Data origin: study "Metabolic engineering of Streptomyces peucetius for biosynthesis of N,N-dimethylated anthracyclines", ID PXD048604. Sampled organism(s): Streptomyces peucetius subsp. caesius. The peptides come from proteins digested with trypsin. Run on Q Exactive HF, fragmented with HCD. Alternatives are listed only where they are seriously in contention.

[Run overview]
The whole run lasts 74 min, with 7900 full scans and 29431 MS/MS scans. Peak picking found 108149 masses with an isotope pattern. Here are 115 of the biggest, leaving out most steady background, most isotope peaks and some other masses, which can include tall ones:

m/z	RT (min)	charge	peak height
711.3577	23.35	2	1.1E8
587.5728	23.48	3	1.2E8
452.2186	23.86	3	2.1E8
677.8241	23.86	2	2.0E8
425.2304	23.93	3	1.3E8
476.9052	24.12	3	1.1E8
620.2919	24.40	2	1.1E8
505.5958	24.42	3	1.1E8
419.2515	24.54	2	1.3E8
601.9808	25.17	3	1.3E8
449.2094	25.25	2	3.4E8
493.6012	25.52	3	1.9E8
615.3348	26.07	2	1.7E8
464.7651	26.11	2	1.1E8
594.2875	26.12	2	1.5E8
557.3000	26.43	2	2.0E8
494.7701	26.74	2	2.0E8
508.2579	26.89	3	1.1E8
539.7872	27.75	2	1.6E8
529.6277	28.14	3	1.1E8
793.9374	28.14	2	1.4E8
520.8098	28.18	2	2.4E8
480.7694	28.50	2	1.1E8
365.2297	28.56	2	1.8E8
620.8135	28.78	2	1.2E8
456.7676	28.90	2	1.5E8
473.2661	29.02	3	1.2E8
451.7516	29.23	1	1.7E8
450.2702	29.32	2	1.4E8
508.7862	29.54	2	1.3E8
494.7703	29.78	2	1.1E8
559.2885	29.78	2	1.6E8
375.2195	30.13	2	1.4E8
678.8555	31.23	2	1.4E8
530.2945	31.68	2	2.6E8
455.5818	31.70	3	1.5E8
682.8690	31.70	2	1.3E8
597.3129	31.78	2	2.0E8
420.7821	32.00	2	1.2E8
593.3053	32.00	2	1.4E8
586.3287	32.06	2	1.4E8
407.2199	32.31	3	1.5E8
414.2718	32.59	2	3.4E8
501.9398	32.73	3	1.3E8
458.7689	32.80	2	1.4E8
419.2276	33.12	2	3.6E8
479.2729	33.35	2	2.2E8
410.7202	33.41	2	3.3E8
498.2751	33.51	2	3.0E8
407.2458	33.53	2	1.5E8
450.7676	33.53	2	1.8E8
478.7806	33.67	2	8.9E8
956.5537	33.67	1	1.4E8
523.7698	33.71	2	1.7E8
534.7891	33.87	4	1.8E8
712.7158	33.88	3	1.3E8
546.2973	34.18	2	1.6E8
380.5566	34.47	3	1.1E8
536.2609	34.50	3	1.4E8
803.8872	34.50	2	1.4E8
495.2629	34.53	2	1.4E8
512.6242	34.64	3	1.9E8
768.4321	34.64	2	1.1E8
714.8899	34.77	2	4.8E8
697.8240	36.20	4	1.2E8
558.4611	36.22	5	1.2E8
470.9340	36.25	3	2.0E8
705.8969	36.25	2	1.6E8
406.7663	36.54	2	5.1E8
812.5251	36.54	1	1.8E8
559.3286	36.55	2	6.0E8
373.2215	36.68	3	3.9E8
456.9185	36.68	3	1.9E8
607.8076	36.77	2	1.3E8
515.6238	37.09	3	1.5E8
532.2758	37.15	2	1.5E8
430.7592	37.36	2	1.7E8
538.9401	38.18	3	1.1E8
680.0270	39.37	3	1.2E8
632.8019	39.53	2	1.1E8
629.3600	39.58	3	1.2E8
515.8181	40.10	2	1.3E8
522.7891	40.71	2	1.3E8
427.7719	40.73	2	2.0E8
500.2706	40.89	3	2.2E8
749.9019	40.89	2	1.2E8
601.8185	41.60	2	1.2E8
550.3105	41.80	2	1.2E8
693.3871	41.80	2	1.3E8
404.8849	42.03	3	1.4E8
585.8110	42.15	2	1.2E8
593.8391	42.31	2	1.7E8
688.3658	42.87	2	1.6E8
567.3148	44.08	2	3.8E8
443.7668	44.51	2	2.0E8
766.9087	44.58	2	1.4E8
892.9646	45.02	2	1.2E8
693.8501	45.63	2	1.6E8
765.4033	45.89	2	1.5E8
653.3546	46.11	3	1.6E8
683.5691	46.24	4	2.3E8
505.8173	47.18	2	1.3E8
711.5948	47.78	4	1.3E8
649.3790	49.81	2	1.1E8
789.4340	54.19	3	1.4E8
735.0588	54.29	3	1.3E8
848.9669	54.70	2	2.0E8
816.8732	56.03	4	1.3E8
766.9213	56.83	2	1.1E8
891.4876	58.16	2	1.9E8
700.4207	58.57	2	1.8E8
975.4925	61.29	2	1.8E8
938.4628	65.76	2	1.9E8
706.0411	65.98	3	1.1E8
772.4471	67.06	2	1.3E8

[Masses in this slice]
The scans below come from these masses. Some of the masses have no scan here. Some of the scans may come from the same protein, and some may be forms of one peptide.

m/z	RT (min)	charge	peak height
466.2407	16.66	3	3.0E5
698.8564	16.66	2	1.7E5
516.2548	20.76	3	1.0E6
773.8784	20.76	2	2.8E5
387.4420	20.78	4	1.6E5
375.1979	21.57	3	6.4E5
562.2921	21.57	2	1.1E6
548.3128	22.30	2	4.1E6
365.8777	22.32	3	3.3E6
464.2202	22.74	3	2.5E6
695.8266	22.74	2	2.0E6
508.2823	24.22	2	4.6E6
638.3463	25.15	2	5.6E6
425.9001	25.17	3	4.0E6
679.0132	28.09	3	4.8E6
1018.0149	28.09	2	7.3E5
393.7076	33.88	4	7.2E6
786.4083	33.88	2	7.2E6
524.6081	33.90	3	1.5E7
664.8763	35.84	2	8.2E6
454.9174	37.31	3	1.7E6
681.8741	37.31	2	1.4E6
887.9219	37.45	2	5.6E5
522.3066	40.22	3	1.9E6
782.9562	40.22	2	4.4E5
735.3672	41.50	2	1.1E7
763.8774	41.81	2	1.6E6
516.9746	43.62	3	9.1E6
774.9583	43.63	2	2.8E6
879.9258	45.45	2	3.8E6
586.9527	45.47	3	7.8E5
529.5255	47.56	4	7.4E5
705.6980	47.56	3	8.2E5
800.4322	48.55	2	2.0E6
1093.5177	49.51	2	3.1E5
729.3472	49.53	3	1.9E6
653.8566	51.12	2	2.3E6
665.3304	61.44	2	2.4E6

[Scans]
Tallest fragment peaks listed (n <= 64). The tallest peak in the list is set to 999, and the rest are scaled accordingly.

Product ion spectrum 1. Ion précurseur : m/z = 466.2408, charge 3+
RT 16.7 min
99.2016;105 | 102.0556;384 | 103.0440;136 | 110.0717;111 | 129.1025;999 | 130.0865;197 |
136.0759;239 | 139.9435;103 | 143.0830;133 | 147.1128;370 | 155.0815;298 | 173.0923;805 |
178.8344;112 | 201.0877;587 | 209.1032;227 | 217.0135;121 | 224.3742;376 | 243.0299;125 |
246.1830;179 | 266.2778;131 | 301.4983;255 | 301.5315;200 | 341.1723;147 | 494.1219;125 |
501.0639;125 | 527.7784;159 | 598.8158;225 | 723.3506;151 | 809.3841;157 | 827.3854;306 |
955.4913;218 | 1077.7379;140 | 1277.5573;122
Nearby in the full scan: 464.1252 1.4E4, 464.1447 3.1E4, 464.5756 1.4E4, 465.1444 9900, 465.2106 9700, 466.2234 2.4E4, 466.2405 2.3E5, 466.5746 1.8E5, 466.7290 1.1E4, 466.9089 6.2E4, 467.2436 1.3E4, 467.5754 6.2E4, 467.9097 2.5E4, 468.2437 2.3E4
What it could be:
* AEAAVKAEHDEVK | 99%
Protein: Protein translocase subunit SecA (secA, A0ABY6I8V9)
Interpreted peaks: 129.1025 is y1-H2O, 173.0923 is a2, 201.0877 is b2, 102.0556 is Imm-E, 147.1128 is y1, 827.3854 is y7, 598.8158 is y11^2+, 955.4913 is y8, 130.0865 is y1-NH3, 246.1830 is y2, 527.7784 is y9^2+, 809.3841 is y7-H2O, 143.0830 is int. AA, 110.0717 is Imm-H

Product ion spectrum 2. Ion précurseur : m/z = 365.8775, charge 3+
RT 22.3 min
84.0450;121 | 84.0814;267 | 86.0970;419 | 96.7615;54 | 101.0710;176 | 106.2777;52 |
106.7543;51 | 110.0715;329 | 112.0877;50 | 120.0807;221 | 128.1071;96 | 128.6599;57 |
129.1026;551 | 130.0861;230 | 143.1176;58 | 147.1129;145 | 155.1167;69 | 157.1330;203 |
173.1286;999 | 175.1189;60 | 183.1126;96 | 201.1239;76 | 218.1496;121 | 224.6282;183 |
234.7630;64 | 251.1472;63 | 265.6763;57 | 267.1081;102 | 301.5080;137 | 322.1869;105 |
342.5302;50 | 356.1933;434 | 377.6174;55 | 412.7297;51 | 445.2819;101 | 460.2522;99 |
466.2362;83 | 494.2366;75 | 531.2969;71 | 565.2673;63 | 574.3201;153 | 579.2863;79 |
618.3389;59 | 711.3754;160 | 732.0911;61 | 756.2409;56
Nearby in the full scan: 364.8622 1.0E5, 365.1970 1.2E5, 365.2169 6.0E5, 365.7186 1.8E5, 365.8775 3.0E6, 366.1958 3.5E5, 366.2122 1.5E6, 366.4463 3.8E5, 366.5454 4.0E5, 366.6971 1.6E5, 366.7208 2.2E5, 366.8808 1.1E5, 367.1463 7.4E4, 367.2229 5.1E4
What it could be:
* TVAIHEAGVAK | 99%
Protein: Protein translocase subunit SecA (secA, A0ABY6I8V9)
Interpreted peaks: 173.1286 is a2, 129.1026 is y1-H2O, 356.1933 is y7^2+, 86.0970 is Imm-L/I, 110.0715 is Imm-H, 84.0814 is Imm-K-NH3, 130.0861 is y1-NH3, 711.3754 is y7, 574.3201 is y6, 147.1129 is y1, 218.1496 is y2, 84.0450 is Imm-E-H2O, 322.1869 is int. AIH, 267.1081 is int. HE, 445.2819 is y5, 183.1126 is b2-H2O, 201.1239 is b2, 412.7297 is y8^2+

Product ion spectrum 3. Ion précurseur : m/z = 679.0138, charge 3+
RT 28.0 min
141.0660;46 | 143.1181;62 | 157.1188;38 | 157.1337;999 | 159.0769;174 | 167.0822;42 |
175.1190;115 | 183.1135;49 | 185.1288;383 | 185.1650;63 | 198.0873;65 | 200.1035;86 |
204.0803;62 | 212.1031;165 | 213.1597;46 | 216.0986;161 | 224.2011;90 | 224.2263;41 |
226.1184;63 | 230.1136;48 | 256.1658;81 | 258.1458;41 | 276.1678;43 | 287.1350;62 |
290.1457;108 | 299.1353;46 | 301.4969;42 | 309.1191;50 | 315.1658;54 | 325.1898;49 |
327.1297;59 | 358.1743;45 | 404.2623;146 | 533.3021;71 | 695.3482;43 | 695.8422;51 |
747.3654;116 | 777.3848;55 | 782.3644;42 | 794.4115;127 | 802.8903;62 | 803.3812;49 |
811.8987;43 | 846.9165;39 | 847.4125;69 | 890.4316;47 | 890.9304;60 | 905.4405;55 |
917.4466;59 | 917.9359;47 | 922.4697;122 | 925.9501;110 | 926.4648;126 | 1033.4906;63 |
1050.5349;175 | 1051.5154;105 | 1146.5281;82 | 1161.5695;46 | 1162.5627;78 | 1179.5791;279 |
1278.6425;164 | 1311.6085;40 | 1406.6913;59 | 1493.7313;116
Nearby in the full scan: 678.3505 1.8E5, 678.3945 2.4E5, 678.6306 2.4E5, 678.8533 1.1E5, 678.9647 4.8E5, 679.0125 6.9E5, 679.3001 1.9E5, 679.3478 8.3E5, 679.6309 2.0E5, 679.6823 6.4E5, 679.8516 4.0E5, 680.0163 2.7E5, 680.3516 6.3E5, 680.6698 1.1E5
What it could be:
* AIASAQSQVEQQNFETRK | 99%
Protein: Protein translocase subunit SecA (secA, A0ABY6I8V9)
Interpreted peaks: 157.1337 is a2, 185.1288 is b2, 1179.5791 is y9, 1050.5349 is y8, 159.0769 is int. AS, 212.1031 is int. ASA-H2O, 1278.6425 is y10, 216.0986 is int. QS, 404.2623 is y3, 794.4115 is y6, 922.4697 is y7, 747.3654 is y12^2+, 1493.7313 is y12, 925.9501 is y16^2+, 200.1035 is int. AQ, 256.1658 is b3, 1162.5627 is y9-NH3, 533.3021 is y4, 847.4125 is y14^2+ M+1, 198.0873 is int. QS-H2O, 1033.4906 is y8-NH3, 287.1350 is int. SAQ, 802.8903 is y13-NH3^2+, 890.9304 is y15^2+ M+1, 1406.6913 is y11, 917.4466 is y16-NH3^2+, 905.4405 is y7-NH3, 777.3848 is y6-NH3, 315.1658 is int. SQV, 325.1898 is b4-H2O, 230.1136 is int. ASA, 890.4316 is y15^2+, 1161.5695 is y9-H2O, 141.0660 is int. AS-H2O, 358.1743 is int. ASAQ, 695.3482 is y11-NH3^2+, 258.1458 is y4-H2O^2+, 846.9165 is y14^2+

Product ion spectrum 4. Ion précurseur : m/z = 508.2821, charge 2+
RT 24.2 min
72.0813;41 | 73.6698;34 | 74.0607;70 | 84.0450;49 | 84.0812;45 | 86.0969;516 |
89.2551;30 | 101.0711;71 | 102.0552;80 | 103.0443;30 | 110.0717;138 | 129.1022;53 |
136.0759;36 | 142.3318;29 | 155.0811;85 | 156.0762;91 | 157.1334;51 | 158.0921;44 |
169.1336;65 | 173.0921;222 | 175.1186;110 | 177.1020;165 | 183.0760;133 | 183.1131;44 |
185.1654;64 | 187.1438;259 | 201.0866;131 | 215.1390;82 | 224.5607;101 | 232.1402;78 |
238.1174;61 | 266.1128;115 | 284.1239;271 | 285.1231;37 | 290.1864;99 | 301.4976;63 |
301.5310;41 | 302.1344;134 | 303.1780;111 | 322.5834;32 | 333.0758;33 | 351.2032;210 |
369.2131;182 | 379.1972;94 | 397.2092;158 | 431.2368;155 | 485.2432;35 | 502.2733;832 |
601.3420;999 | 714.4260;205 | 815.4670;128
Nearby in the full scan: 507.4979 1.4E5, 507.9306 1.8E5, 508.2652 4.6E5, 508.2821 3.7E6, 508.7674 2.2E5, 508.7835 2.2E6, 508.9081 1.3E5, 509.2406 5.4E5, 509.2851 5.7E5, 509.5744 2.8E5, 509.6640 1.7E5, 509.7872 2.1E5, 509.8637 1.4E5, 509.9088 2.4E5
What it could be:
* EATIVAQAGR | 99%
Protein: Protein translocase subunit SecA (secA, A0ABY6I8V9)
Interpreted peaks: 601.3420 is y6, 502.2733 is y5, 86.0969 is Imm-L/I, 284.1239 is b3-H2O, 187.1438 is int. TI-CO, 173.0921 is a2, 714.4260 is y7, 397.2092 is b4-H2O, 431.2368 is y4, 302.1344 is b3, 183.0760 is b2-H2O, 201.0866 is b2, 815.4670 is y8, 303.1780 is y3, 175.1186 is y1, 215.1390 is int. TI, 102.0552 is a1, 232.1402 is y2, 101.0711 is Imm-Q, 74.0607 is Imm-T, 84.0450 is Imm-E-H2O, 158.0921 is y1-NH3, 72.0813 is Imm-V, 485.2432 is y5-NH3

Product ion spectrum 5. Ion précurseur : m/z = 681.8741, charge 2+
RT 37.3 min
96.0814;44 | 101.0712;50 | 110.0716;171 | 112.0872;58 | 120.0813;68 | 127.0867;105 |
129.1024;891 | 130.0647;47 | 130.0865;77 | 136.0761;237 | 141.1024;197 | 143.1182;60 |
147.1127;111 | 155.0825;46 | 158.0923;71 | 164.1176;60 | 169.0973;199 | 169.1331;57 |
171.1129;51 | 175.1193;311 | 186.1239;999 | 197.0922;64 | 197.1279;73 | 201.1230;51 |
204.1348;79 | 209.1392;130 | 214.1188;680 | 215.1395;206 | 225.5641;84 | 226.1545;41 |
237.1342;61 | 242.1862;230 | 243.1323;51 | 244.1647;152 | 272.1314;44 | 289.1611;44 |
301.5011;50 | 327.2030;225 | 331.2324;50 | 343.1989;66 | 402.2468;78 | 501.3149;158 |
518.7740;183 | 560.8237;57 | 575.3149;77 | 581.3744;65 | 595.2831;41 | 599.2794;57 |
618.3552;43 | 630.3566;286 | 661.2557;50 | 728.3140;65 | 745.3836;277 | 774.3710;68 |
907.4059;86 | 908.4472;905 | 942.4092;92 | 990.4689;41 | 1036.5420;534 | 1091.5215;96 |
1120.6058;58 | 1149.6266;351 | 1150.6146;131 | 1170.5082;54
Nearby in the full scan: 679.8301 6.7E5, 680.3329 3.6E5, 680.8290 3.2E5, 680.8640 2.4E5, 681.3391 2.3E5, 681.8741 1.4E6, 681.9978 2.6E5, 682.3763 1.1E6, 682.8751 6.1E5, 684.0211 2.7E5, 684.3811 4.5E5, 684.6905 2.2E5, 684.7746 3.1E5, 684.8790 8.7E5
What it could be:
* NVLKYDEVLNR | 99%
Protein: Protein translocase subunit SecA (secA, A0ABY6I8V9)
Interpreted peaks: 186.1239 is a2, 908.4472 is y7, 214.1188 is b2, 1036.5420 is y8, 1149.6266 is y9, 175.1193 is y1, 630.3566 is y5, 745.3836 is y6, 136.0761 is Imm-Y, 242.1862 is int. LK, 327.2030 is b3, 518.7740 is y8^2+, 501.3149 is y4, 402.2468 is y3, 575.3149 is y9^2+, 158.0923 is y1-NH3, 197.0922 is b2-NH3, 112.0872 is Imm-R-NH3, 289.1611 is y2, 618.3552 is b5

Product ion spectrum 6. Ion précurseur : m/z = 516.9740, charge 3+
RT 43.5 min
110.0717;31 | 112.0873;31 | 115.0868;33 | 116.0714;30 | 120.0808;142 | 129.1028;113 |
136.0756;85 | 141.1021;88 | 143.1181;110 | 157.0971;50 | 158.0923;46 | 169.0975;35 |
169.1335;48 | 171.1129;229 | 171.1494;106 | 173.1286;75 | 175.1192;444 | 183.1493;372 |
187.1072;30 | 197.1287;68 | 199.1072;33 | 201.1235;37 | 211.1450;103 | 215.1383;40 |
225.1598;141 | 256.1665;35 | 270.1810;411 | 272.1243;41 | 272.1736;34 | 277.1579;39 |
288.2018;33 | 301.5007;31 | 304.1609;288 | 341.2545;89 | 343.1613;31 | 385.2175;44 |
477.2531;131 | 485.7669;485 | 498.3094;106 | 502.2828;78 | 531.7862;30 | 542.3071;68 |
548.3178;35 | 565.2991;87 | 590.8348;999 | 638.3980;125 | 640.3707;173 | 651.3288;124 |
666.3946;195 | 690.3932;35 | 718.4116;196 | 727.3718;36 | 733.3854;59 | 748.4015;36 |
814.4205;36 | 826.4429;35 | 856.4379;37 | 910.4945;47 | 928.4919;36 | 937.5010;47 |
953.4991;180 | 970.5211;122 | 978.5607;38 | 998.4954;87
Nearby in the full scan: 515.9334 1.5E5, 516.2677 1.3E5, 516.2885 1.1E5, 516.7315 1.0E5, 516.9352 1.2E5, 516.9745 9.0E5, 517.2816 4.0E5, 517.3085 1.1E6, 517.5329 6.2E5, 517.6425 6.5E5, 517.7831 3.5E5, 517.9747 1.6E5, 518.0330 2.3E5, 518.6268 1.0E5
What it could be:
* LGVVPIPTNRPMVR | 99%
Protein: Protein translocase subunit SecA (secA, A0ABY6I8V9)
Interpreted peaks: 590.8348 is y10^2+, 485.7669 is y8^2+, 175.1192 is y1, 270.1810 is b3, 183.1493 is int. PI-CO, 171.1129 is b2, 718.4116 is y13^2+, 953.4991 is y8-NH3, 640.3707 is y11^2+, 477.2531 is y8-NH3^2+, 970.5211 is y8, 129.1028 is int. GV-CO, 143.1181 is a2, 211.1450 is int. PI, 502.2828 is y4, 197.1287 is int. VP, 542.3071 is y9^2+, 157.0971 is int. GV, 169.1335 is int. VP-CO, 158.0923 is y1-NH3, 856.4379 is y7-NH3, 256.1665 is int. GVV, 199.1072 is int. PT, 112.0873 is Imm-R-NH3

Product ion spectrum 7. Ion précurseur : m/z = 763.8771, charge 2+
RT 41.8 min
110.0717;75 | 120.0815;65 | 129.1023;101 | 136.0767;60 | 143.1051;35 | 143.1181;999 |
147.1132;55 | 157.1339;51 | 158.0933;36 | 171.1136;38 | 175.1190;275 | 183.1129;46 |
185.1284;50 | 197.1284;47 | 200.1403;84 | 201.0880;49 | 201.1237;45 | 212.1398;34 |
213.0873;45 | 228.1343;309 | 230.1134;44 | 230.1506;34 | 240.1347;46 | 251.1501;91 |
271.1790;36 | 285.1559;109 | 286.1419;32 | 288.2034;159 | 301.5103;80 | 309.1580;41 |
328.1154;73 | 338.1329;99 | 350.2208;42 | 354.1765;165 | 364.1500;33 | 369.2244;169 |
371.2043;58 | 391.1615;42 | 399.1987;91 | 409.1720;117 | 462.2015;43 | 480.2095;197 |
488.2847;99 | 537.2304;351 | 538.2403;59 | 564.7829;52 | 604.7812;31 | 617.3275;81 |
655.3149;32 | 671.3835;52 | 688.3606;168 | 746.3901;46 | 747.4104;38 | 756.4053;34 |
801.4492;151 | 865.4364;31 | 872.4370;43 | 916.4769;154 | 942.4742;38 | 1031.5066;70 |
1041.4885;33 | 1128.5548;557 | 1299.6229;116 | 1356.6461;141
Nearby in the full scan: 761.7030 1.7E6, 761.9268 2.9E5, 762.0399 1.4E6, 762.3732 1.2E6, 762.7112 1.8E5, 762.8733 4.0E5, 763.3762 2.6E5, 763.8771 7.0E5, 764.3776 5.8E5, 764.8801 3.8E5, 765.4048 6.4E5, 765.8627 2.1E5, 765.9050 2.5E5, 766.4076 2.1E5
What it could be:
* [Carbamidomethyl]-LGGNPDDLAEAELR | 85%
Protein: Protein translocase subunit SecA (secA, A0ABY6I8V9)
Interpreted peaks: 143.1181 is a1, 1128.5548 is y10, 228.1343 is b2, 175.1190 is y1, 688.3606 is y6, 288.2034 is y2, 916.4769 is y8, 801.4492 is y7, 1356.6461 is y13, 1299.6229 is y12, 285.1559 is b3, 488.2847 is y4, 399.1987 is b4, 200.1403 is a2, 617.3275 is y5, 328.1154 is int. PDD, 1031.5066 is y9, 371.2043 is a4, 564.7829 is y10^2+, 157.1339 is int. LA-CO, 185.1284 is int. LA, 201.0880 is int. AE, 213.0873 is int. PD, 171.1136 is b1, 158.0933 is y1-NH3, 271.1790 is y2-NH3

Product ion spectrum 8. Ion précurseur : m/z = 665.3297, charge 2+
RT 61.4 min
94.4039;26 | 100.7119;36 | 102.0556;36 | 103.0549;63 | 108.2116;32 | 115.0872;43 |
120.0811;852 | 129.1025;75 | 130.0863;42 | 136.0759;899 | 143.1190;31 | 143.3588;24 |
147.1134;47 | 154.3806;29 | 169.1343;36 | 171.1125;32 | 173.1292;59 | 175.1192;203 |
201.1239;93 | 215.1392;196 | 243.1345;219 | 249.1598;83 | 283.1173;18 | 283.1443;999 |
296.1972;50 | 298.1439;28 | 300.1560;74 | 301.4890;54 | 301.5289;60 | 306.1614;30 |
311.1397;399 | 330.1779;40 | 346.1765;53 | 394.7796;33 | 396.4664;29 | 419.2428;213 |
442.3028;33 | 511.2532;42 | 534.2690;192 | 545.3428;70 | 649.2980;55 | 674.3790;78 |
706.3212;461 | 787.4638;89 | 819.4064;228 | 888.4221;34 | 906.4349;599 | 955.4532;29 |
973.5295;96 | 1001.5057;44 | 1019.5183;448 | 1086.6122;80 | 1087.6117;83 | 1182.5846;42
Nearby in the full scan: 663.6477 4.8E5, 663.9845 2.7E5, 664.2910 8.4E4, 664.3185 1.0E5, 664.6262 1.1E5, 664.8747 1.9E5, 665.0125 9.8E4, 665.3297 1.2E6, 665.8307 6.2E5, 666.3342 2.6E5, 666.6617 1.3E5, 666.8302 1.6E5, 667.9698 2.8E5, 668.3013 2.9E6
What it could be:
* FYLSLGDDLMR | 99%
Protein: Protein translocase subunit SecA (secA, A0ABY6I8V9)
Interpreted peaks: 283.1443 is a2, 136.0759 is Imm-Y, 120.0811 is Imm-F, 906.4349 is y8, 706.3212 is y6, 1019.5183 is y9, 311.1397 is b2, 819.4064 is y7, 419.2428 is y3, 175.1192 is y1, 534.2690 is y4, 201.1239 is int. LS, 173.1292 is int. LS-CO, 649.2980 is y5, 1001.5057 is y9-H2O, 511.2532 is b4, 1182.5846 is y10, 888.4221 is y8-H2O, 171.1125 is int. LG, 143.1190 is int. LG-CO, 306.1614 is y2

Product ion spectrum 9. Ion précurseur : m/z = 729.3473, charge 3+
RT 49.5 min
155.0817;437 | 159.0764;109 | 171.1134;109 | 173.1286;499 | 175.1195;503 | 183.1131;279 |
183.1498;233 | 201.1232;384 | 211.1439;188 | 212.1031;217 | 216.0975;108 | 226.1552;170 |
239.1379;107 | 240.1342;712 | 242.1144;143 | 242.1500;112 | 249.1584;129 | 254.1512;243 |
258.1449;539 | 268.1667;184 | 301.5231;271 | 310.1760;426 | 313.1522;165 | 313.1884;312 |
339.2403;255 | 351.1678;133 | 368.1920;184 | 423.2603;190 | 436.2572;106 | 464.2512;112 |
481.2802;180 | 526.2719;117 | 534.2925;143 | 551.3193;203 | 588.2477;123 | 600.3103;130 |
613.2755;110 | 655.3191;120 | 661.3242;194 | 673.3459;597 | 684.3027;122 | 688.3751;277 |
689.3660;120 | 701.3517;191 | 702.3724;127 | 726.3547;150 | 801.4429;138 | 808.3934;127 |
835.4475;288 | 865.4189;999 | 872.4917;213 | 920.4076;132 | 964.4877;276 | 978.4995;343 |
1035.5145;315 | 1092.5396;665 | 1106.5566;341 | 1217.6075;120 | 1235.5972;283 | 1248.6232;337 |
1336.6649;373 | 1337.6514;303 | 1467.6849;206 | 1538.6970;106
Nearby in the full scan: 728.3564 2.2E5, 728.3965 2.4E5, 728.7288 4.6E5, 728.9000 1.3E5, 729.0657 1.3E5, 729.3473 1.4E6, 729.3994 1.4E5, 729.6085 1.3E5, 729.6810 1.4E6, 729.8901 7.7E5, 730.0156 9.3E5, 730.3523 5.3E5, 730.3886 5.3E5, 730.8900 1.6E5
What it could be:
* LSGMTGTAMTEAAEFHQIYK | 99%
Protein: Protein translocase subunit SecA (secA, A0ABY6I8V9)
Interpreted peaks: 240.1342 is b3-H2O, 258.1449 is b3, 173.1286 is a2, 310.1760 is y2, 201.1232 is b2, 1336.6649 is y11, 1106.5566 is y9, 1035.5145 is y8, 835.4475 is y6, 1235.5972 is y10, 183.1131 is b2-H2O, 688.3751 is y5, 964.4877 is y7, 1467.6849 is y12, 551.3193 is y4, 423.2603 is y3, 534.2925 is y4-NH3, 1217.6075 is y10-H2O
Probably mixed in: LPGVNLGFAAQTDR, 2+, precursor 729.89. Ions: 175.1195 is y1, 211.1439 is b2, 268.1667 is b3, 481.2802 is b5, 661.3242 is y6, 808.3934 is y7, 865.4189 is y8, 978.4995 is y9, 1092.5396 is y10

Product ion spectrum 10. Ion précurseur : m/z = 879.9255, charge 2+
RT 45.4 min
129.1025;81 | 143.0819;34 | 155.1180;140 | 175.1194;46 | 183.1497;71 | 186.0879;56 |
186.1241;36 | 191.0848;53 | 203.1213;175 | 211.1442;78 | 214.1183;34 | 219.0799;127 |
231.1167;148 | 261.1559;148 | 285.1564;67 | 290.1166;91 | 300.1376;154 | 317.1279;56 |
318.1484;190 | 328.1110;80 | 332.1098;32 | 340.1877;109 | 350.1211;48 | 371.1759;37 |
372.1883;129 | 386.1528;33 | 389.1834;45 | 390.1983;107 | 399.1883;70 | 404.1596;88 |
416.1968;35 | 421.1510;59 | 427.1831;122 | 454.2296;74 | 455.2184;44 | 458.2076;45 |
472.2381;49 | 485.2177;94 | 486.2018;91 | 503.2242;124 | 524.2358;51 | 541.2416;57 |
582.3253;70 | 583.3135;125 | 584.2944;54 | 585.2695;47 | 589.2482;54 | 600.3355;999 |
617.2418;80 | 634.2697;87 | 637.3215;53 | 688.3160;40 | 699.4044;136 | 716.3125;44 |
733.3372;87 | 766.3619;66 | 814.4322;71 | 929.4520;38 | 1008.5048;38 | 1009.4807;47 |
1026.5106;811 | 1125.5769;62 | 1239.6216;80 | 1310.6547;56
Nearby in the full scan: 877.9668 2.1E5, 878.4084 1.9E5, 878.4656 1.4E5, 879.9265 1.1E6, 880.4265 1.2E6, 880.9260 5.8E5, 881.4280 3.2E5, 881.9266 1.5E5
What it could be:
* VMSMANVPDDVPIENK | 99%
Protein: Protein translocase subunit SecA (secA, A0ABY6I8V9)
Interpreted peaks: 600.3355 is y5, 1026.5106 is y9, 318.1484 is b3, 203.1213 is a2, 300.1376 is b3-H2O, 261.1559 is y2, 231.1167 is b2, 699.4044 is y6, 372.1883 is y3-H2O, 219.0799 is int. MS, 583.3135 is y5-NH3, 427.1831 is int. VPDD, 340.1877 is int. PIE, 390.1983 is y3, 290.1166 is int. SMA, 404.1596 is int. SMAN, 634.2697 is b6, 733.3372 is b7, 129.1025 is y1-H2O, 1239.6216 is y11, 617.2418 is b6-NH3, 211.1442 is int. PI, 454.2296 is int. PIEN, 814.4322 is y7, 183.1497 is int. PI-CO, 582.3253 is y5-H2O, 285.1564 is int. ANV, 1125.5769 is y10, 317.1279 is int. MAN, 186.0879 is int. AN, 1310.6547 is y12, 191.0848 is int. MS-CO, 637.3215 is int. PDDVPI, 524.2358 is int. PDDVP, 350.1211 is int. MSM, 1009.4807 is y9-NH3, 716.3125 is b7-NH3, 929.4520 is y8, 1008.5048 is y9-H2O, 186.1241 is int. NV-CO, 416.1968 is int. MANV, 214.1183 is int. NV, 332.1098 is int. MSM-H2O

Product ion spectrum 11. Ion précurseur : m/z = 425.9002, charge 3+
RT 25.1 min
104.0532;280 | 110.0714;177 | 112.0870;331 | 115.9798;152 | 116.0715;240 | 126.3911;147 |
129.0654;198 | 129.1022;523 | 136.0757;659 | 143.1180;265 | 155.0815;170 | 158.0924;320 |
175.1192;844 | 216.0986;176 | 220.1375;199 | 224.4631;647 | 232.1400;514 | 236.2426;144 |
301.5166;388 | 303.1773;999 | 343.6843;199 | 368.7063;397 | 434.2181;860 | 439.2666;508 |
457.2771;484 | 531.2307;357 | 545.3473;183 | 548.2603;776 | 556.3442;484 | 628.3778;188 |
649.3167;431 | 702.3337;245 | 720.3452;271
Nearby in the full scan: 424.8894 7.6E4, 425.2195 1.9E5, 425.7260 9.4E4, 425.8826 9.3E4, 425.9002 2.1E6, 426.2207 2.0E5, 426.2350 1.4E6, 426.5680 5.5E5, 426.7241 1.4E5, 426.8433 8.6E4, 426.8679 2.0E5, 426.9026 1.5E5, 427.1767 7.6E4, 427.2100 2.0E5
What it could be:
* KGAVTVATNMAGR | 99%
Protein: Protein translocase subunit SecA (secA, A0ABY6I8V9)
Interpreted peaks: 303.1773 is y3, 434.2181 is y4, 175.1192 is y1, 548.2603 is y5, 232.1400 is y2, 439.2666 is b5-H2O, 556.3442 is b6, 457.2771 is b5, 531.2307 is y5-NH3, 112.0870 is Imm-R-NH3, 158.0924 is y1-NH3, 104.0532 is Imm-M, 720.3452 is y7, 702.3337 is y7-H2O, 220.1375 is b5-H2O^2+, 129.0654 is int. GA, 216.0986 is int. TN

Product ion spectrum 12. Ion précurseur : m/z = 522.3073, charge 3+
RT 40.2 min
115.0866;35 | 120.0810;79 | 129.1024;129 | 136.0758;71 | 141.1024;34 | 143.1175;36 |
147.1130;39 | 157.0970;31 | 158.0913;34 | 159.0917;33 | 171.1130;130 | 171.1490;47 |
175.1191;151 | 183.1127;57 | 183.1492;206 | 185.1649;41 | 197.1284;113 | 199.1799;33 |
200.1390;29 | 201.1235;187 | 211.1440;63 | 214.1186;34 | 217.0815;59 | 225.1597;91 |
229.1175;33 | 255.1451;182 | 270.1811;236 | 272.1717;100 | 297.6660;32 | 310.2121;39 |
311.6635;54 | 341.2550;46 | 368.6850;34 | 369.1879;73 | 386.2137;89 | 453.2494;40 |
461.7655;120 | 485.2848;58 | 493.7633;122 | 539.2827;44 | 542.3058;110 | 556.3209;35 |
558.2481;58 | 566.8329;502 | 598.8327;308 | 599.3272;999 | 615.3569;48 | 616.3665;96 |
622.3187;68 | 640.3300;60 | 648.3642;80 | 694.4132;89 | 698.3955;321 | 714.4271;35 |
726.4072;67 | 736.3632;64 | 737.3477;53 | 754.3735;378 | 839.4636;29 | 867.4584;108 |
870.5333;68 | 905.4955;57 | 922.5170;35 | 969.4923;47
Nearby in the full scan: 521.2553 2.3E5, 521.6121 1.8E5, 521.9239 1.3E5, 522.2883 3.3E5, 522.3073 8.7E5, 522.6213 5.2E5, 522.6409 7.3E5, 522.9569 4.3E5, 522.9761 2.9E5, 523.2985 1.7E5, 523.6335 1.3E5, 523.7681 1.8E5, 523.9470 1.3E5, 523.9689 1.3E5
Compared with scan 6, the neutral mass is about 16.00 Da heavier. Shared peaks include scan 6's b2, b3 and y1. Shifted by that mass, divided by the ion's charge: that scan's y8^2+ to 493.7633, y10^2+ to 598.8327, y11^2+ to 648.3642, y13^2+ to 726.4072.
What it could be:
* LGVVPIPTNRPM[Oxidation]VR | 90%
Protein: Protein translocase subunit SecA (secA, A0ABY6I8V9)
Interpreted peaks: 566.8329 is y10-CH4SO^2+, 598.8327 is y10^2+, 270.1811 is b3, 175.1191 is y1, 171.1130 is b2, 493.7633 is y8^2+, 461.7655 is y8-CH4SO^2+, 616.3665 is y11-CH4SO^2+, 694.4132 is y13-CH4SO^2+, 648.3642 is y11^2+, 726.4072 is y13^2+, 969.4923 is y8-NH3, 143.1175 is a2, 922.5170 is y8-CH4SO, 158.0913 is y1-NH3

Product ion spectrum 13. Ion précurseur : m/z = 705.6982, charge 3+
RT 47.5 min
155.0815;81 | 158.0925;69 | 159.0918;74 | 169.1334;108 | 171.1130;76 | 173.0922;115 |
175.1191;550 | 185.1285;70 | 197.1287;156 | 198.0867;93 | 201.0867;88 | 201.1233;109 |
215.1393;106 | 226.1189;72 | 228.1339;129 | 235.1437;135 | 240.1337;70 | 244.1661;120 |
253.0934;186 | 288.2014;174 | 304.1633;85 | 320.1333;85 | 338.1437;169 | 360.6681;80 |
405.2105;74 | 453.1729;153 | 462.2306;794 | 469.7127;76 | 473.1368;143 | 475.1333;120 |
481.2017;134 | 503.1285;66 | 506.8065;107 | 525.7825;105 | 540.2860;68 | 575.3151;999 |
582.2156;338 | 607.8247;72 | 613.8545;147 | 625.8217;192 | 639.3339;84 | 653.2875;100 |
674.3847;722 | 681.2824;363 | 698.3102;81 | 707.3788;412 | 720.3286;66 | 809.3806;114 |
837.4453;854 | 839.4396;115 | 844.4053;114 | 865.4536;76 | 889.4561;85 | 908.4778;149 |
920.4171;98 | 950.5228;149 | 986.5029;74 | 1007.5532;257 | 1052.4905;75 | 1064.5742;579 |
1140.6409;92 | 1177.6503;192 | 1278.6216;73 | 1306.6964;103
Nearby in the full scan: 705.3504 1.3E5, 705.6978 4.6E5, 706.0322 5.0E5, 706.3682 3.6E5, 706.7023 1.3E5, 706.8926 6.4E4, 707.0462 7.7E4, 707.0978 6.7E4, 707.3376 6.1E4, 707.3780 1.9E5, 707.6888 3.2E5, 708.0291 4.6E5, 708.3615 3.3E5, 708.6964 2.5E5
What it could be:
* AEHDEVKELGGLYVLGTER | 99%
Protein: Protein translocase subunit SecA (secA, A0ABY6I8V9)
Interpreted peaks: 575.3151 is y5, 837.4453 is y7, 462.2306 is y4, 674.3847 is y6, 1064.5742 is y10, 175.1191 is y1, 681.2824 is b6, 582.2156 is b5, 1007.5532 is y9, 1177.6503 is y11, 253.0934 is int. HD, 338.1437 is b3, 453.1729 is b4, 950.5228 is y8, 481.2017 is int. HDEV, 228.1339 is int. LGG, 173.0922 is a2, 809.3806 is b7, 1306.6964 is y12, 653.2875 is a6, 920.4171 is b8-H2O, 201.0867 is b2, 320.1333 is b3-H2O, 304.1633 is y2, 171.1130 is int. LG, 469.7127 is b8^2+, 405.2105 is y3, 1278.6216 is b12, 158.0925 is y1-NH3

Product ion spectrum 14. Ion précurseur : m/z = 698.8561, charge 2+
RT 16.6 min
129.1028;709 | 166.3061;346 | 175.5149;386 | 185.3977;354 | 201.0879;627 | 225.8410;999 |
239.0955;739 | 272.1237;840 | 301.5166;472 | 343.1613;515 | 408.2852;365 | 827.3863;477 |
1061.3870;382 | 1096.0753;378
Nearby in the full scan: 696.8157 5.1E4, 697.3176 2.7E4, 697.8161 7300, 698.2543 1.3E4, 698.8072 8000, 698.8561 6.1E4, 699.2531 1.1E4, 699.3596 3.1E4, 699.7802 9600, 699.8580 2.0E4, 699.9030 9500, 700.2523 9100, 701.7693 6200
What it could be:
* AEAAVKAEHDEVK | 90%
Protein: Protein translocase subunit SecA (secA, A0ABY6I8V9)
Interpreted peaks: 272.1237 is b3, 129.1028 is y1-H2O, 201.0879 is b2, 343.1613 is b4, 827.3863 is y7

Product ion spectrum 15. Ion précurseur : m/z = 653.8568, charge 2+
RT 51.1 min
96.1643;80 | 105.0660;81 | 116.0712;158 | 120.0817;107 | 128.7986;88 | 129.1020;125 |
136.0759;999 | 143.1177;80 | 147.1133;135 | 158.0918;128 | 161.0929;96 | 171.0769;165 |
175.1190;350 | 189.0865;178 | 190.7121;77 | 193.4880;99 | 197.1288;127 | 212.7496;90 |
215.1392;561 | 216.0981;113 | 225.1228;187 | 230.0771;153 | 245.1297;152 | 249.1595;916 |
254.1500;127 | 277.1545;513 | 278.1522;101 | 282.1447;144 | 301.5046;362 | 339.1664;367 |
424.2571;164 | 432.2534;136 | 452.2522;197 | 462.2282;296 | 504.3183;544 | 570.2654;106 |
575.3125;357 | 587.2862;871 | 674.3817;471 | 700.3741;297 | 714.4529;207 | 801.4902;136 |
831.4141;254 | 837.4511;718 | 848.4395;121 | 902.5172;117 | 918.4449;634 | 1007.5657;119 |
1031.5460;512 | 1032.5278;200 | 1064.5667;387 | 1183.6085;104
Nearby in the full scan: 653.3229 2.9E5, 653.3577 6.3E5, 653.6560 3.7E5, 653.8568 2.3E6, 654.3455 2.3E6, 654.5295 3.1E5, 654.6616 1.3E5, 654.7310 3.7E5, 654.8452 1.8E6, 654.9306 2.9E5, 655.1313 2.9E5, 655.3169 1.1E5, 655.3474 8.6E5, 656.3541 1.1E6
Relative to scan 13, the neutral mass is about 808.37 Da lighter. Recurring here: that scan's y1, y4, y5, y6, y7, y9 and y10.
What it could be:
* ELGGLYVLGTER | 99%
Protein: Protein translocase subunit SecA (secA, A0ABY6I8V9)
Interpreted peaks: 136.0759 is Imm-Y, 837.4511 is y7, 215.1392 is a2, 674.3817 is y6, 1064.5667 is y10, 339.1664 is b4-H2O, 575.3125 is y5, 175.1190 is y1, 462.2282 is y4, 452.2522 is b5-H2O, 225.1228 is b2-H2O, 282.1447 is b3-H2O, 158.0918 is y1-NH3, 1007.5657 is y9
Probably mixed in: YLLSMLPSNNR, 2+, precursor 654.34. Ions: 277.1545 is b2, 587.2862 is y5, 700.3741 is y6, 831.4141 is y7, 918.4449 is y8

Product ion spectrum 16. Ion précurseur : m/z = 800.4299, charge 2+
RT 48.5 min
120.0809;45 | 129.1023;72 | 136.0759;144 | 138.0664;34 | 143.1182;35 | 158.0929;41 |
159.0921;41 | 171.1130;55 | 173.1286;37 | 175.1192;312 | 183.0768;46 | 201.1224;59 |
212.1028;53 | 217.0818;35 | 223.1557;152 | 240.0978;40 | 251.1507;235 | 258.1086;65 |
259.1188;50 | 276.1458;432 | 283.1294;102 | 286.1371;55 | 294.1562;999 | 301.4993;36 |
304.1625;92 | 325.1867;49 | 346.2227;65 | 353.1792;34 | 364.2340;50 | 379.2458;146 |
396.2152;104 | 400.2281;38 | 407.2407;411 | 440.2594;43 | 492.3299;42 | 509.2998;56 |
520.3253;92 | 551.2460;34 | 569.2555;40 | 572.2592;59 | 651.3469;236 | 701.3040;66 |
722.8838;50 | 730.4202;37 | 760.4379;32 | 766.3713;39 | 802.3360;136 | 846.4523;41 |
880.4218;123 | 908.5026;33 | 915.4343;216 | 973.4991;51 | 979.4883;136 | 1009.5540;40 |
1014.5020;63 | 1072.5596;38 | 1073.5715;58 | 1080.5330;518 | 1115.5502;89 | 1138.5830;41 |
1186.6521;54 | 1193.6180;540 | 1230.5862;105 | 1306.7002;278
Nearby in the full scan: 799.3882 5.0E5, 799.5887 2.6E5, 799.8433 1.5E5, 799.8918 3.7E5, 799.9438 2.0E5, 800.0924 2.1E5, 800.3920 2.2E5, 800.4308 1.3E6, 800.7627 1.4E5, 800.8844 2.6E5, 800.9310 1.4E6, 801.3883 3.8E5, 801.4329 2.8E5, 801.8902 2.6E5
What it could be:
* GVHIITVNDYLAER | 50%
* GVHLITVNDYLAER | 50%
Protein: Protein translocase subunit SecA (secA, A0ABY6I8V9)
Interpreted peaks (best match): 294.1562 is b3, 1193.6180 is y10, 1080.5330 is y9, 276.1458 is b3-H2O, 407.2407 is b4, 175.1192 is y1, 1306.7002 is y11, 651.3469 is y5, 251.1507 is int. HI, 223.1557 is int. HI-CO, 379.2458 is a4, 136.0759 is Imm-Y, 979.4883 is y8, 880.4218 is y7, 520.3253 is b5, 304.1625 is y2, 129.1023 is a2, 201.1224 is int. TV, 364.2340 is int. HII, 492.3299 is a5, 158.0929 is y1-NH3, 766.3713 is y6, 173.1286 is int. TV-CO

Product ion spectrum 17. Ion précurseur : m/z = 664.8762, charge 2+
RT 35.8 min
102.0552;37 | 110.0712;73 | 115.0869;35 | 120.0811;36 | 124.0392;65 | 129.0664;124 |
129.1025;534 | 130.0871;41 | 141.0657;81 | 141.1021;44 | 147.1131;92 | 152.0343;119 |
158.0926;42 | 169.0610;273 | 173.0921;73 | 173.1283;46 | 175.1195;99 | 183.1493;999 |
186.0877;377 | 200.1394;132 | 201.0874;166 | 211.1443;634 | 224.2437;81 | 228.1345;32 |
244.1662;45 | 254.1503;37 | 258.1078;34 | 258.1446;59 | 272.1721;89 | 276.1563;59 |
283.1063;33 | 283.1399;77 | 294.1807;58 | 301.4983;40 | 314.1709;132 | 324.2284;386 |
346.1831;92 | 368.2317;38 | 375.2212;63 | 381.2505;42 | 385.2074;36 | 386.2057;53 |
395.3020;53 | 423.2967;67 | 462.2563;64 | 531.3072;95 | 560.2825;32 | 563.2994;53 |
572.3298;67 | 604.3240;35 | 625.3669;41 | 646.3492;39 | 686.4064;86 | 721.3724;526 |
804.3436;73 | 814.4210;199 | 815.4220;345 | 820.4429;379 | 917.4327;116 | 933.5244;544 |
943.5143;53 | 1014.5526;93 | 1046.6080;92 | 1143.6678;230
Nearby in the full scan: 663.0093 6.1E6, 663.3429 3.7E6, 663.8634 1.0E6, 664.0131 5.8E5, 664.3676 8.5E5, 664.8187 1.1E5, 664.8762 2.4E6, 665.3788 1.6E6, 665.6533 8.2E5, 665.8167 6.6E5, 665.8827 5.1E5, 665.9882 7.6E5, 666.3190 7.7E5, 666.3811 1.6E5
What it could be:
* GQPILVGTTSVEK | 99%
Protein: Protein translocase subunit SecA (secA, A0ABY6I8V9)
Interpreted peaks: 933.5244 is y9, 129.1025 is y1-H2O, 721.3724 is y7, 324.2284 is int. PIL, 820.4429 is y8, 186.0877 is b2, 169.0610 is b2-NH3, 1143.6678 is y11, 1046.6080 is y10, 147.1131 is y1, 283.1399 is b3, 423.2967 is int. PILV, 572.3298 is y11^2+, 462.2563 is y4, 375.2212 is y3, 276.1563 is y2, 258.1446 is y2-H2O, 563.2994 is y5, 158.0926 is a2, 130.0871 is y1-NH3, 646.3492 is y6-H2O, 102.0552 is Imm-E
Probably mixed in: ADGGIIEDVDGNR, 2+, precursor 665.82. Ions: 175.1195 is y1, 346.1831 is y3, 560.2825 is y5, 804.3436 is y7, 917.4327 is y8

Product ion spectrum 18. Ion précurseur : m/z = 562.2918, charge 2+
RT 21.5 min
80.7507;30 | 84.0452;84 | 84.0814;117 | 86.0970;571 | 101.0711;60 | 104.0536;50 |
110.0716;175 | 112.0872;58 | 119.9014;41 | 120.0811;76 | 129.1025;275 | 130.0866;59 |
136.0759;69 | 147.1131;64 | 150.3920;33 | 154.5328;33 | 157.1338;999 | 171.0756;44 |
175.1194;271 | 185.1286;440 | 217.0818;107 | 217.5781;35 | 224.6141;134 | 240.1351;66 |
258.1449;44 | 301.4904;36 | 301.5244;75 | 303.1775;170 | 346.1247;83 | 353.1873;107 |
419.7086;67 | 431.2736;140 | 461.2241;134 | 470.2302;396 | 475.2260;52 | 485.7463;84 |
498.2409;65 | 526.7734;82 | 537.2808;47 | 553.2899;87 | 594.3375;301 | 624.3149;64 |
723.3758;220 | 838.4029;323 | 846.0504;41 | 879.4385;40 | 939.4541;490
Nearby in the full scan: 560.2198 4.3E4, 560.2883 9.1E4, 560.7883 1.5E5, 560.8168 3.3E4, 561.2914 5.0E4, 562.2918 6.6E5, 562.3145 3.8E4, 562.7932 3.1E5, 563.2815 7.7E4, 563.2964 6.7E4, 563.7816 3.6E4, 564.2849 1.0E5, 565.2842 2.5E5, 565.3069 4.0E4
What it could be:
* ALTDEYKQR | 99%
Protein: Protein translocase subunit SecA (secA, A0ABY6I8V9)
Interpreted peaks: 157.1338 is a2, 86.0970 is Imm-L/I, 939.4541 is y7, 185.1286 is b2, 470.2302 is y7^2+, 838.4029 is y6, 594.3375 is y4, 175.1194 is y1, 723.3758 is y5, 303.1775 is y2, 431.2736 is y3, 461.2241 is y7-H2O^2+, 84.0814 is Imm-K-NH3, 353.1873 is y5-H2O^2+, 217.0818 is int. TD, 553.2899 is prec-H2O^2+, 84.0452 is Imm-E-H2O, 346.1247 is int. TDE, 526.7734 is y8^2+, 136.0759 is Imm-Y, 419.7086 is y6^2+, 101.0711 is Imm-Q, 112.0872 is Imm-R-NH3

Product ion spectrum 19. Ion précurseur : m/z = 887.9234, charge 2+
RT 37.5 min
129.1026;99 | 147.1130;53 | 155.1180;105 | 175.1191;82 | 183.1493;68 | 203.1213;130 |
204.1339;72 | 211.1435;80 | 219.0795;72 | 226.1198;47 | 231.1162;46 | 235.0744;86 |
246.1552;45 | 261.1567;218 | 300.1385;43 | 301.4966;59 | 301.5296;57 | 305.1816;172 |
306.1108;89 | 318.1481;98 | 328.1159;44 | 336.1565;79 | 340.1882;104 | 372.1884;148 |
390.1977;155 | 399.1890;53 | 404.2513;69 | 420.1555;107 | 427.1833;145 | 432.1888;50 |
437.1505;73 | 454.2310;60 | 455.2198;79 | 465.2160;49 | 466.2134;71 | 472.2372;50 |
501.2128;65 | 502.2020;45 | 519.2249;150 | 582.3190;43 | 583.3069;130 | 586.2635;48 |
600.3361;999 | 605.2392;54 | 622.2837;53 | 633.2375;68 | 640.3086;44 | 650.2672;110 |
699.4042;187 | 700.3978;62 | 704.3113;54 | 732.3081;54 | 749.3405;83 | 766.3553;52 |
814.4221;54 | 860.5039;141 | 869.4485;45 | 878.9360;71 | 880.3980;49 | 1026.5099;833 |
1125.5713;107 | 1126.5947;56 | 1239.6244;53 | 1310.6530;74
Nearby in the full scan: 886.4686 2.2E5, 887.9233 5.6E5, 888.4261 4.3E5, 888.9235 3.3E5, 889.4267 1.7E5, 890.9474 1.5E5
Against scan 10, the neutral mass is about 16.00 Da heavier. Shared peaks include scan 10's y3, y5, y6, y7, y9, y10, y11 and y12. Moved by the same mass: scan 10's b6 to 650.2672, b7 to 749.3405.
What it could be:
* VMSM[Oxidation]ANVPDDVPIENK | 99%
Protein: Protein translocase subunit SecA (secA, A0ABY6I8V9)
Interpreted peaks: 600.3361 is y5, 1026.5099 is y9, 261.1567 is y2, 699.4042 is y6, 390.1977 is y3, 372.1884 is y3-H2O, 427.1833 is int. VPDD, 583.3069 is y5-NH3, 203.1213 is a2, 650.2672 is b6, 420.1555 is int. SM[Oxidation]AN, 1125.5713 is y10, 340.1882 is int. PIE, 129.1026 is y1-H2O, 318.1481 is b3, 306.1108 is int. SM[Oxidation]A, 235.0744 is int. SM[Oxidation], 749.3405 is b7, 211.1435 is int. PI, 1310.6530 is y12, 437.1505 is int. MSM[Oxidation]A, 219.0795 is int. MS, 633.2375 is b6-NH3, 183.1493 is int. PI-CO, 454.2310 is int. PIEN, 814.4221 is y7, 732.3081 is b7-NH3, 1239.6244 is y11, 147.1130 is y1, 432.1888 is int. M[Oxidation]ANV, 586.2635 is b6-CH4SO, 231.1162 is b2, 328.1159 is int. PDD, 582.3190 is y5-H2O, 300.1385 is b3-H2O

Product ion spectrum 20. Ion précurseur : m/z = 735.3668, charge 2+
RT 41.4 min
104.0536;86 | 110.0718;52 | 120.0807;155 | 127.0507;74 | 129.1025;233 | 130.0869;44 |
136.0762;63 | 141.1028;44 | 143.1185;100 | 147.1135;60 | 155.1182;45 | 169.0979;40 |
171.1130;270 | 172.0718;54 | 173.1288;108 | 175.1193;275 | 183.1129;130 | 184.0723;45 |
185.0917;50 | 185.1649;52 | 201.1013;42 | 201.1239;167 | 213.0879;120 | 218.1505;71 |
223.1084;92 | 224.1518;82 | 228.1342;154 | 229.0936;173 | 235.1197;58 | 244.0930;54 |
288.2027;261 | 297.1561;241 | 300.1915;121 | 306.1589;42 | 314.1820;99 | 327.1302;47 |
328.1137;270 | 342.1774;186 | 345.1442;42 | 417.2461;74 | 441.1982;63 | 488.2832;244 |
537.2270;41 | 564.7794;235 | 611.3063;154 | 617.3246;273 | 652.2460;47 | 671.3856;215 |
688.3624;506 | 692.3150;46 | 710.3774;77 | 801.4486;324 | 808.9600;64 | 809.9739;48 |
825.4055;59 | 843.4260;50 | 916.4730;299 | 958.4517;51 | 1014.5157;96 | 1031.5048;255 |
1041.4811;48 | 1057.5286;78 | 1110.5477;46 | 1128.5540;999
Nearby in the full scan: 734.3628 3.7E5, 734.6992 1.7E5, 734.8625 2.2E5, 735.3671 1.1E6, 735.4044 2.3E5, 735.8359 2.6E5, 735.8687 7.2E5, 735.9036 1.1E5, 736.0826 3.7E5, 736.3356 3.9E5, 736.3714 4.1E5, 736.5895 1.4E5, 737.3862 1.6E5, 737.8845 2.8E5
Against scan 7, this peptide measures about 57.02 Da lighter. Recurring here: that scan's y4, y5, y6, y7, y8, y9, y10 and y10^2+. Shifted by that mass: scan 7's b2 to 171.1130, b3 to 228.1342, b4 to 342.1774.
What it could be:
* LGGNPDDLAEAELR | 99%
Protein: Protein translocase subunit SecA (secA, A0ABY6I8V9)
Interpreted peaks: 1128.5540 is y10, 688.3624 is y6, 801.4486 is y7, 916.4730 is y8, 175.1193 is y1, 617.3246 is y5, 171.1130 is b2, 328.1137 is int. PDD, 288.2027 is y2, 1031.5048 is y9, 488.2832 is y4, 564.7794 is y10^2+, 342.1774 is b4, 229.0936 is int. GGN, 228.1342 is b3, 213.0879 is int. PD, 143.1185 is a2, 314.1820 is a4, 417.2461 is y3, 441.1982 is int. PDDL, 172.0718 is int. GN, 185.0917 is int. PD-CO, 327.1302 is int. NPD, 1110.5477 is y10-H2O, 537.2270 is b6-NH3

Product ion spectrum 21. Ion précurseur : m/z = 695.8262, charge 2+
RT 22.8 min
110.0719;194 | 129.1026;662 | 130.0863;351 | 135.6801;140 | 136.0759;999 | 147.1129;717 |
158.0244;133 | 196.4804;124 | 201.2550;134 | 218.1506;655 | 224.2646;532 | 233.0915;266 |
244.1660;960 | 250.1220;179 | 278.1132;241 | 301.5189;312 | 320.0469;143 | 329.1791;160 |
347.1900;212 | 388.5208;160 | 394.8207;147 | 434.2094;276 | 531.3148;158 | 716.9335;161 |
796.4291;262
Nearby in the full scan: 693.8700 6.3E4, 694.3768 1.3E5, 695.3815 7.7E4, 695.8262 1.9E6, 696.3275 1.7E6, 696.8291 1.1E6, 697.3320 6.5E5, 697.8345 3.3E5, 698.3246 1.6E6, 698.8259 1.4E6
What it could be:
* YNEGMHQAIEAK | 99%
Protein: Protein translocase subunit SecA (secA, A0ABY6I8V9)
Interpreted peaks: 136.0759 is Imm-Y, 147.1129 is y1, 129.1026 is y1-H2O, 218.1506 is y2, 130.0863 is y1-NH3, 796.4291 is y7, 278.1132 is b2, 347.1900 is y3, 110.0719 is Imm-H, 250.1220 is a2, 329.1791 is y3-H2O, 531.3148 is y5

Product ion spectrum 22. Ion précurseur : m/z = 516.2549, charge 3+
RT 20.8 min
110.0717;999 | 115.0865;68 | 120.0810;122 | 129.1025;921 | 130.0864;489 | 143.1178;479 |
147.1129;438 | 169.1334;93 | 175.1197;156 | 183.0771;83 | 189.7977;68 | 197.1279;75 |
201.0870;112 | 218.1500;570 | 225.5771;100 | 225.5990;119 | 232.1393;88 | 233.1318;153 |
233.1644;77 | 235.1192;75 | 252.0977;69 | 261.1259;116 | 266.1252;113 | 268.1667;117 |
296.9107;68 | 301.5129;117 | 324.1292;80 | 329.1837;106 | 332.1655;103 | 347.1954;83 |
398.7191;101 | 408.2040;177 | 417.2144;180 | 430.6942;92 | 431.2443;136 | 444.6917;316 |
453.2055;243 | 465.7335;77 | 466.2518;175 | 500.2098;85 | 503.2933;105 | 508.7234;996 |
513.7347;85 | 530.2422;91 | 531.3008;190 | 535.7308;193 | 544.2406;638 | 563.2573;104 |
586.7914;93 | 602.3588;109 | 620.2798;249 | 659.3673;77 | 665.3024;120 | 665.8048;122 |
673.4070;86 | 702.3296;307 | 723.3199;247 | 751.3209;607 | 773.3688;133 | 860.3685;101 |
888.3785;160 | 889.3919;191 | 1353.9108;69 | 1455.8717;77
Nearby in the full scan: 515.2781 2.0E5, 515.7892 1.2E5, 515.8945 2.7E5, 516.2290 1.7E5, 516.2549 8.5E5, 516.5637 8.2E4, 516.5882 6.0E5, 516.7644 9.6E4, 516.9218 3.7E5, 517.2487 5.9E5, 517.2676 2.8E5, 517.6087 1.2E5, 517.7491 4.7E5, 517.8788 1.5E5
Compared with scan 21, the neutral mass is about 156.11 Da heavier. The peaks in common include scan 21's y1, y2 and y3.
What it could be:
* RYNEGMHQAIEAK | 99%
Protein: Protein translocase subunit SecA (secA, A0ABY6I8V9)
Interpreted peaks: 110.0717 is Imm-H, 508.7234 is b8^2+, 129.1025 is y1-H2O, 544.2406 is b9^2+, 751.3209 is b6, 218.1500 is y2, 130.0864 is y1-NH3, 147.1129 is y1, 444.6917 is b7^2+, 620.2798 is b5, 723.3199 is a6, 535.7308 is b9-NH3^2+, 888.3785 is b7, 665.8048 is b11^2+ M+1, 665.3024 is b11^2+, 266.1252 is int. HQ, 201.0870 is int. EA, 329.1837 is y3-H2O, 563.2573 is b4, 398.7191 is y7^2+, 500.2098 is b8-NH3^2+, 347.1954 is y3, 183.0771 is int. EA-H2O, 659.3673 is y6

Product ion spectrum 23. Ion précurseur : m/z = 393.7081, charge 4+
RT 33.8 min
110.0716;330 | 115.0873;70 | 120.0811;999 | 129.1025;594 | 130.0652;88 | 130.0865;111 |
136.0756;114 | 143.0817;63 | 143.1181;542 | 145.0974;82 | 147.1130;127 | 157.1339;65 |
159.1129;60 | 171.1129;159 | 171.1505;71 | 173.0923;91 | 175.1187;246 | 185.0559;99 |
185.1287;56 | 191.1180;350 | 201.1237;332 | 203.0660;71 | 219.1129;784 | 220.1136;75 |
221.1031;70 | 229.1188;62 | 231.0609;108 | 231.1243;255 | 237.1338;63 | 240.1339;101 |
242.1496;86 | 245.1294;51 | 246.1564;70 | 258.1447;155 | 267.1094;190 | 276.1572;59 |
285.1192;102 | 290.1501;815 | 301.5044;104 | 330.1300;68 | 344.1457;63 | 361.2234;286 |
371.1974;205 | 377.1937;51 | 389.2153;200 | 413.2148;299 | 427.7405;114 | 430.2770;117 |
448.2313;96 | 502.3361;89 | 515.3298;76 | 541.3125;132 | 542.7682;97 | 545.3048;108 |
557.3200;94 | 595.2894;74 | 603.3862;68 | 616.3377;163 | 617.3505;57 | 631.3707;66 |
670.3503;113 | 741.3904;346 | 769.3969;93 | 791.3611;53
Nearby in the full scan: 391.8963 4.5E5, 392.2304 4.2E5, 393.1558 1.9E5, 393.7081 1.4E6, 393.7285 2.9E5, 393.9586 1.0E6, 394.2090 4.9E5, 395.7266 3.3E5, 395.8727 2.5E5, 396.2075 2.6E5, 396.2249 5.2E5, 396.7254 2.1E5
What it could be:
* FAAVVDDIAEKHEK | 99%
Protein: Protein translocase subunit SecA (secA, A0ABY6I8V9)
Interpreted peaks: 120.0811 is Imm-F, 290.1501 is b3, 219.1129 is b2, 129.1025 is y1-H2O, 143.1181 is int. AV-CO, 191.1180 is a2, 741.3904 is y6, 201.1237 is int. DI-CO, 110.0716 is Imm-H, 413.2148 is y3, 361.2234 is a4, 371.1974 is y6^2+, 389.2153 is b4, 267.1094 is int. HE, 171.1129 is int. AV, 258.1447 is y2-H2O, 541.3125 is y4, 147.1130 is y1, 427.7405 is y7^2+, 670.3503 is y5, 130.0865 is y1-NH3, 231.0609 is int. DD, 542.7682 is y9^2+, 242.1496 is int. AAV, 220.1136 is b2 M+1, 203.0660 is int. DD-CO, 115.0873 is int. AA-CO, 330.1300 is int. VDD, 157.1339 is int. IA-CO, 143.0817 is int. AA, 344.1457 is int. DDI, 229.1188 is int. DI, 276.1572 is y2, 185.1287 is int. IA

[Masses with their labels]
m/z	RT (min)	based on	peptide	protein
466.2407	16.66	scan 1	AEAAVKAEHDEVK	secA
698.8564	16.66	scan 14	AEAAVKAEHDEVK	secA
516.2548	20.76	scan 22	RYNEGMHQAIEAK	secA
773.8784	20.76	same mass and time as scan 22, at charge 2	RYNEGMHQAIEAK	secA
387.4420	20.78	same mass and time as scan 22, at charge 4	RYNEGMHQAIEAK	secA
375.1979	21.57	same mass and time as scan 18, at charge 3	ALTDEYKQR	secA
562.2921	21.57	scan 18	ALTDEYKQR	secA
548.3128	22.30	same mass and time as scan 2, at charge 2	TVAIHEAGVAK	secA
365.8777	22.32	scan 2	TVAIHEAGVAK	secA
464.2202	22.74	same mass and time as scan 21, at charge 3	YNEGMHQAIEAK	secA
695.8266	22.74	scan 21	YNEGMHQAIEAK	secA
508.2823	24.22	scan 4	EATIVAQAGR	secA
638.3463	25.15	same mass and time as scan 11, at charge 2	KGAVTVATNMAGR	secA
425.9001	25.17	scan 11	KGAVTVATNMAGR	secA
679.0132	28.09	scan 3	AIASAQSQVEQQNFETRK	secA
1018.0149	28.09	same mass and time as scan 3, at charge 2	AIASAQSQVEQQNFETRK	secA
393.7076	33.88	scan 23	FAAVVDDIAEKHEK	secA
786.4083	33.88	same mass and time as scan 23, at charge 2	FAAVVDDIAEKHEK	secA
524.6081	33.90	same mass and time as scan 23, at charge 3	FAAVVDDIAEKHEK	secA
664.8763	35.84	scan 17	GQPILVGTTSVEK	secA
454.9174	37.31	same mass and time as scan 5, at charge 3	NVLKYDEVLNR	secA
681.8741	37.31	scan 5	NVLKYDEVLNR	secA
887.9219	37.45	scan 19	VMSM[Oxidation]ANVPDDVPIENK	secA
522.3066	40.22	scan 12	LGVVPIPTNRPM[Oxidation]VR	secA
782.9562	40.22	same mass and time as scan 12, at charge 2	LGVVPIPTNRPM[Oxidation]VR	secA
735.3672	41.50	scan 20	LGGNPDDLAEAELR	secA
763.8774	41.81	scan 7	[Carbamidomethyl]-LGGNPDDLAEAELR	secA
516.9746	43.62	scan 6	LGVVPIPTNRPMVR	secA
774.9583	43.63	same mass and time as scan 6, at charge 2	LGVVPIPTNRPMVR	secA
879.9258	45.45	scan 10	VMSMANVPDDVPIENK	secA
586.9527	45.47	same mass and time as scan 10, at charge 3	VMSMANVPDDVPIENK	secA
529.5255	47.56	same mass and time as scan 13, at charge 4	AEHDEVKELGGLYVLGTER	secA
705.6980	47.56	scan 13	AEHDEVKELGGLYVLGTER	secA
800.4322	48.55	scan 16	GVHIITVNDYLAER (I or L uncertain)	secA
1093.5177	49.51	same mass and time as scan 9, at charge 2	LSGMTGTAMTEAAEFHQIYK	secA
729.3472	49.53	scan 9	LSGMTGTAMTEAAEFHQIYK	secA
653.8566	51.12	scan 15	ELGGLYVLGTER	secA
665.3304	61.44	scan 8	FYLSLGDDLMR	secA

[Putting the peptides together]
- Scans 1, 2, 3, 4, 5, 6, 7, 8, 9, 10, 11, 12, 13, 14, 15, 16, 17, 18, 19, 20, 21, 22 and 23: 19 peptides of Protein translocase subunit SecA (secA, A0ABY6I8V9). These scans cover residues 43-51, 123-136, 270-280, 340-352, 379-412, 427-453, 479-501, 507-520, 544-568, 593-603, 613-628 and 633-661 of its 938 residues.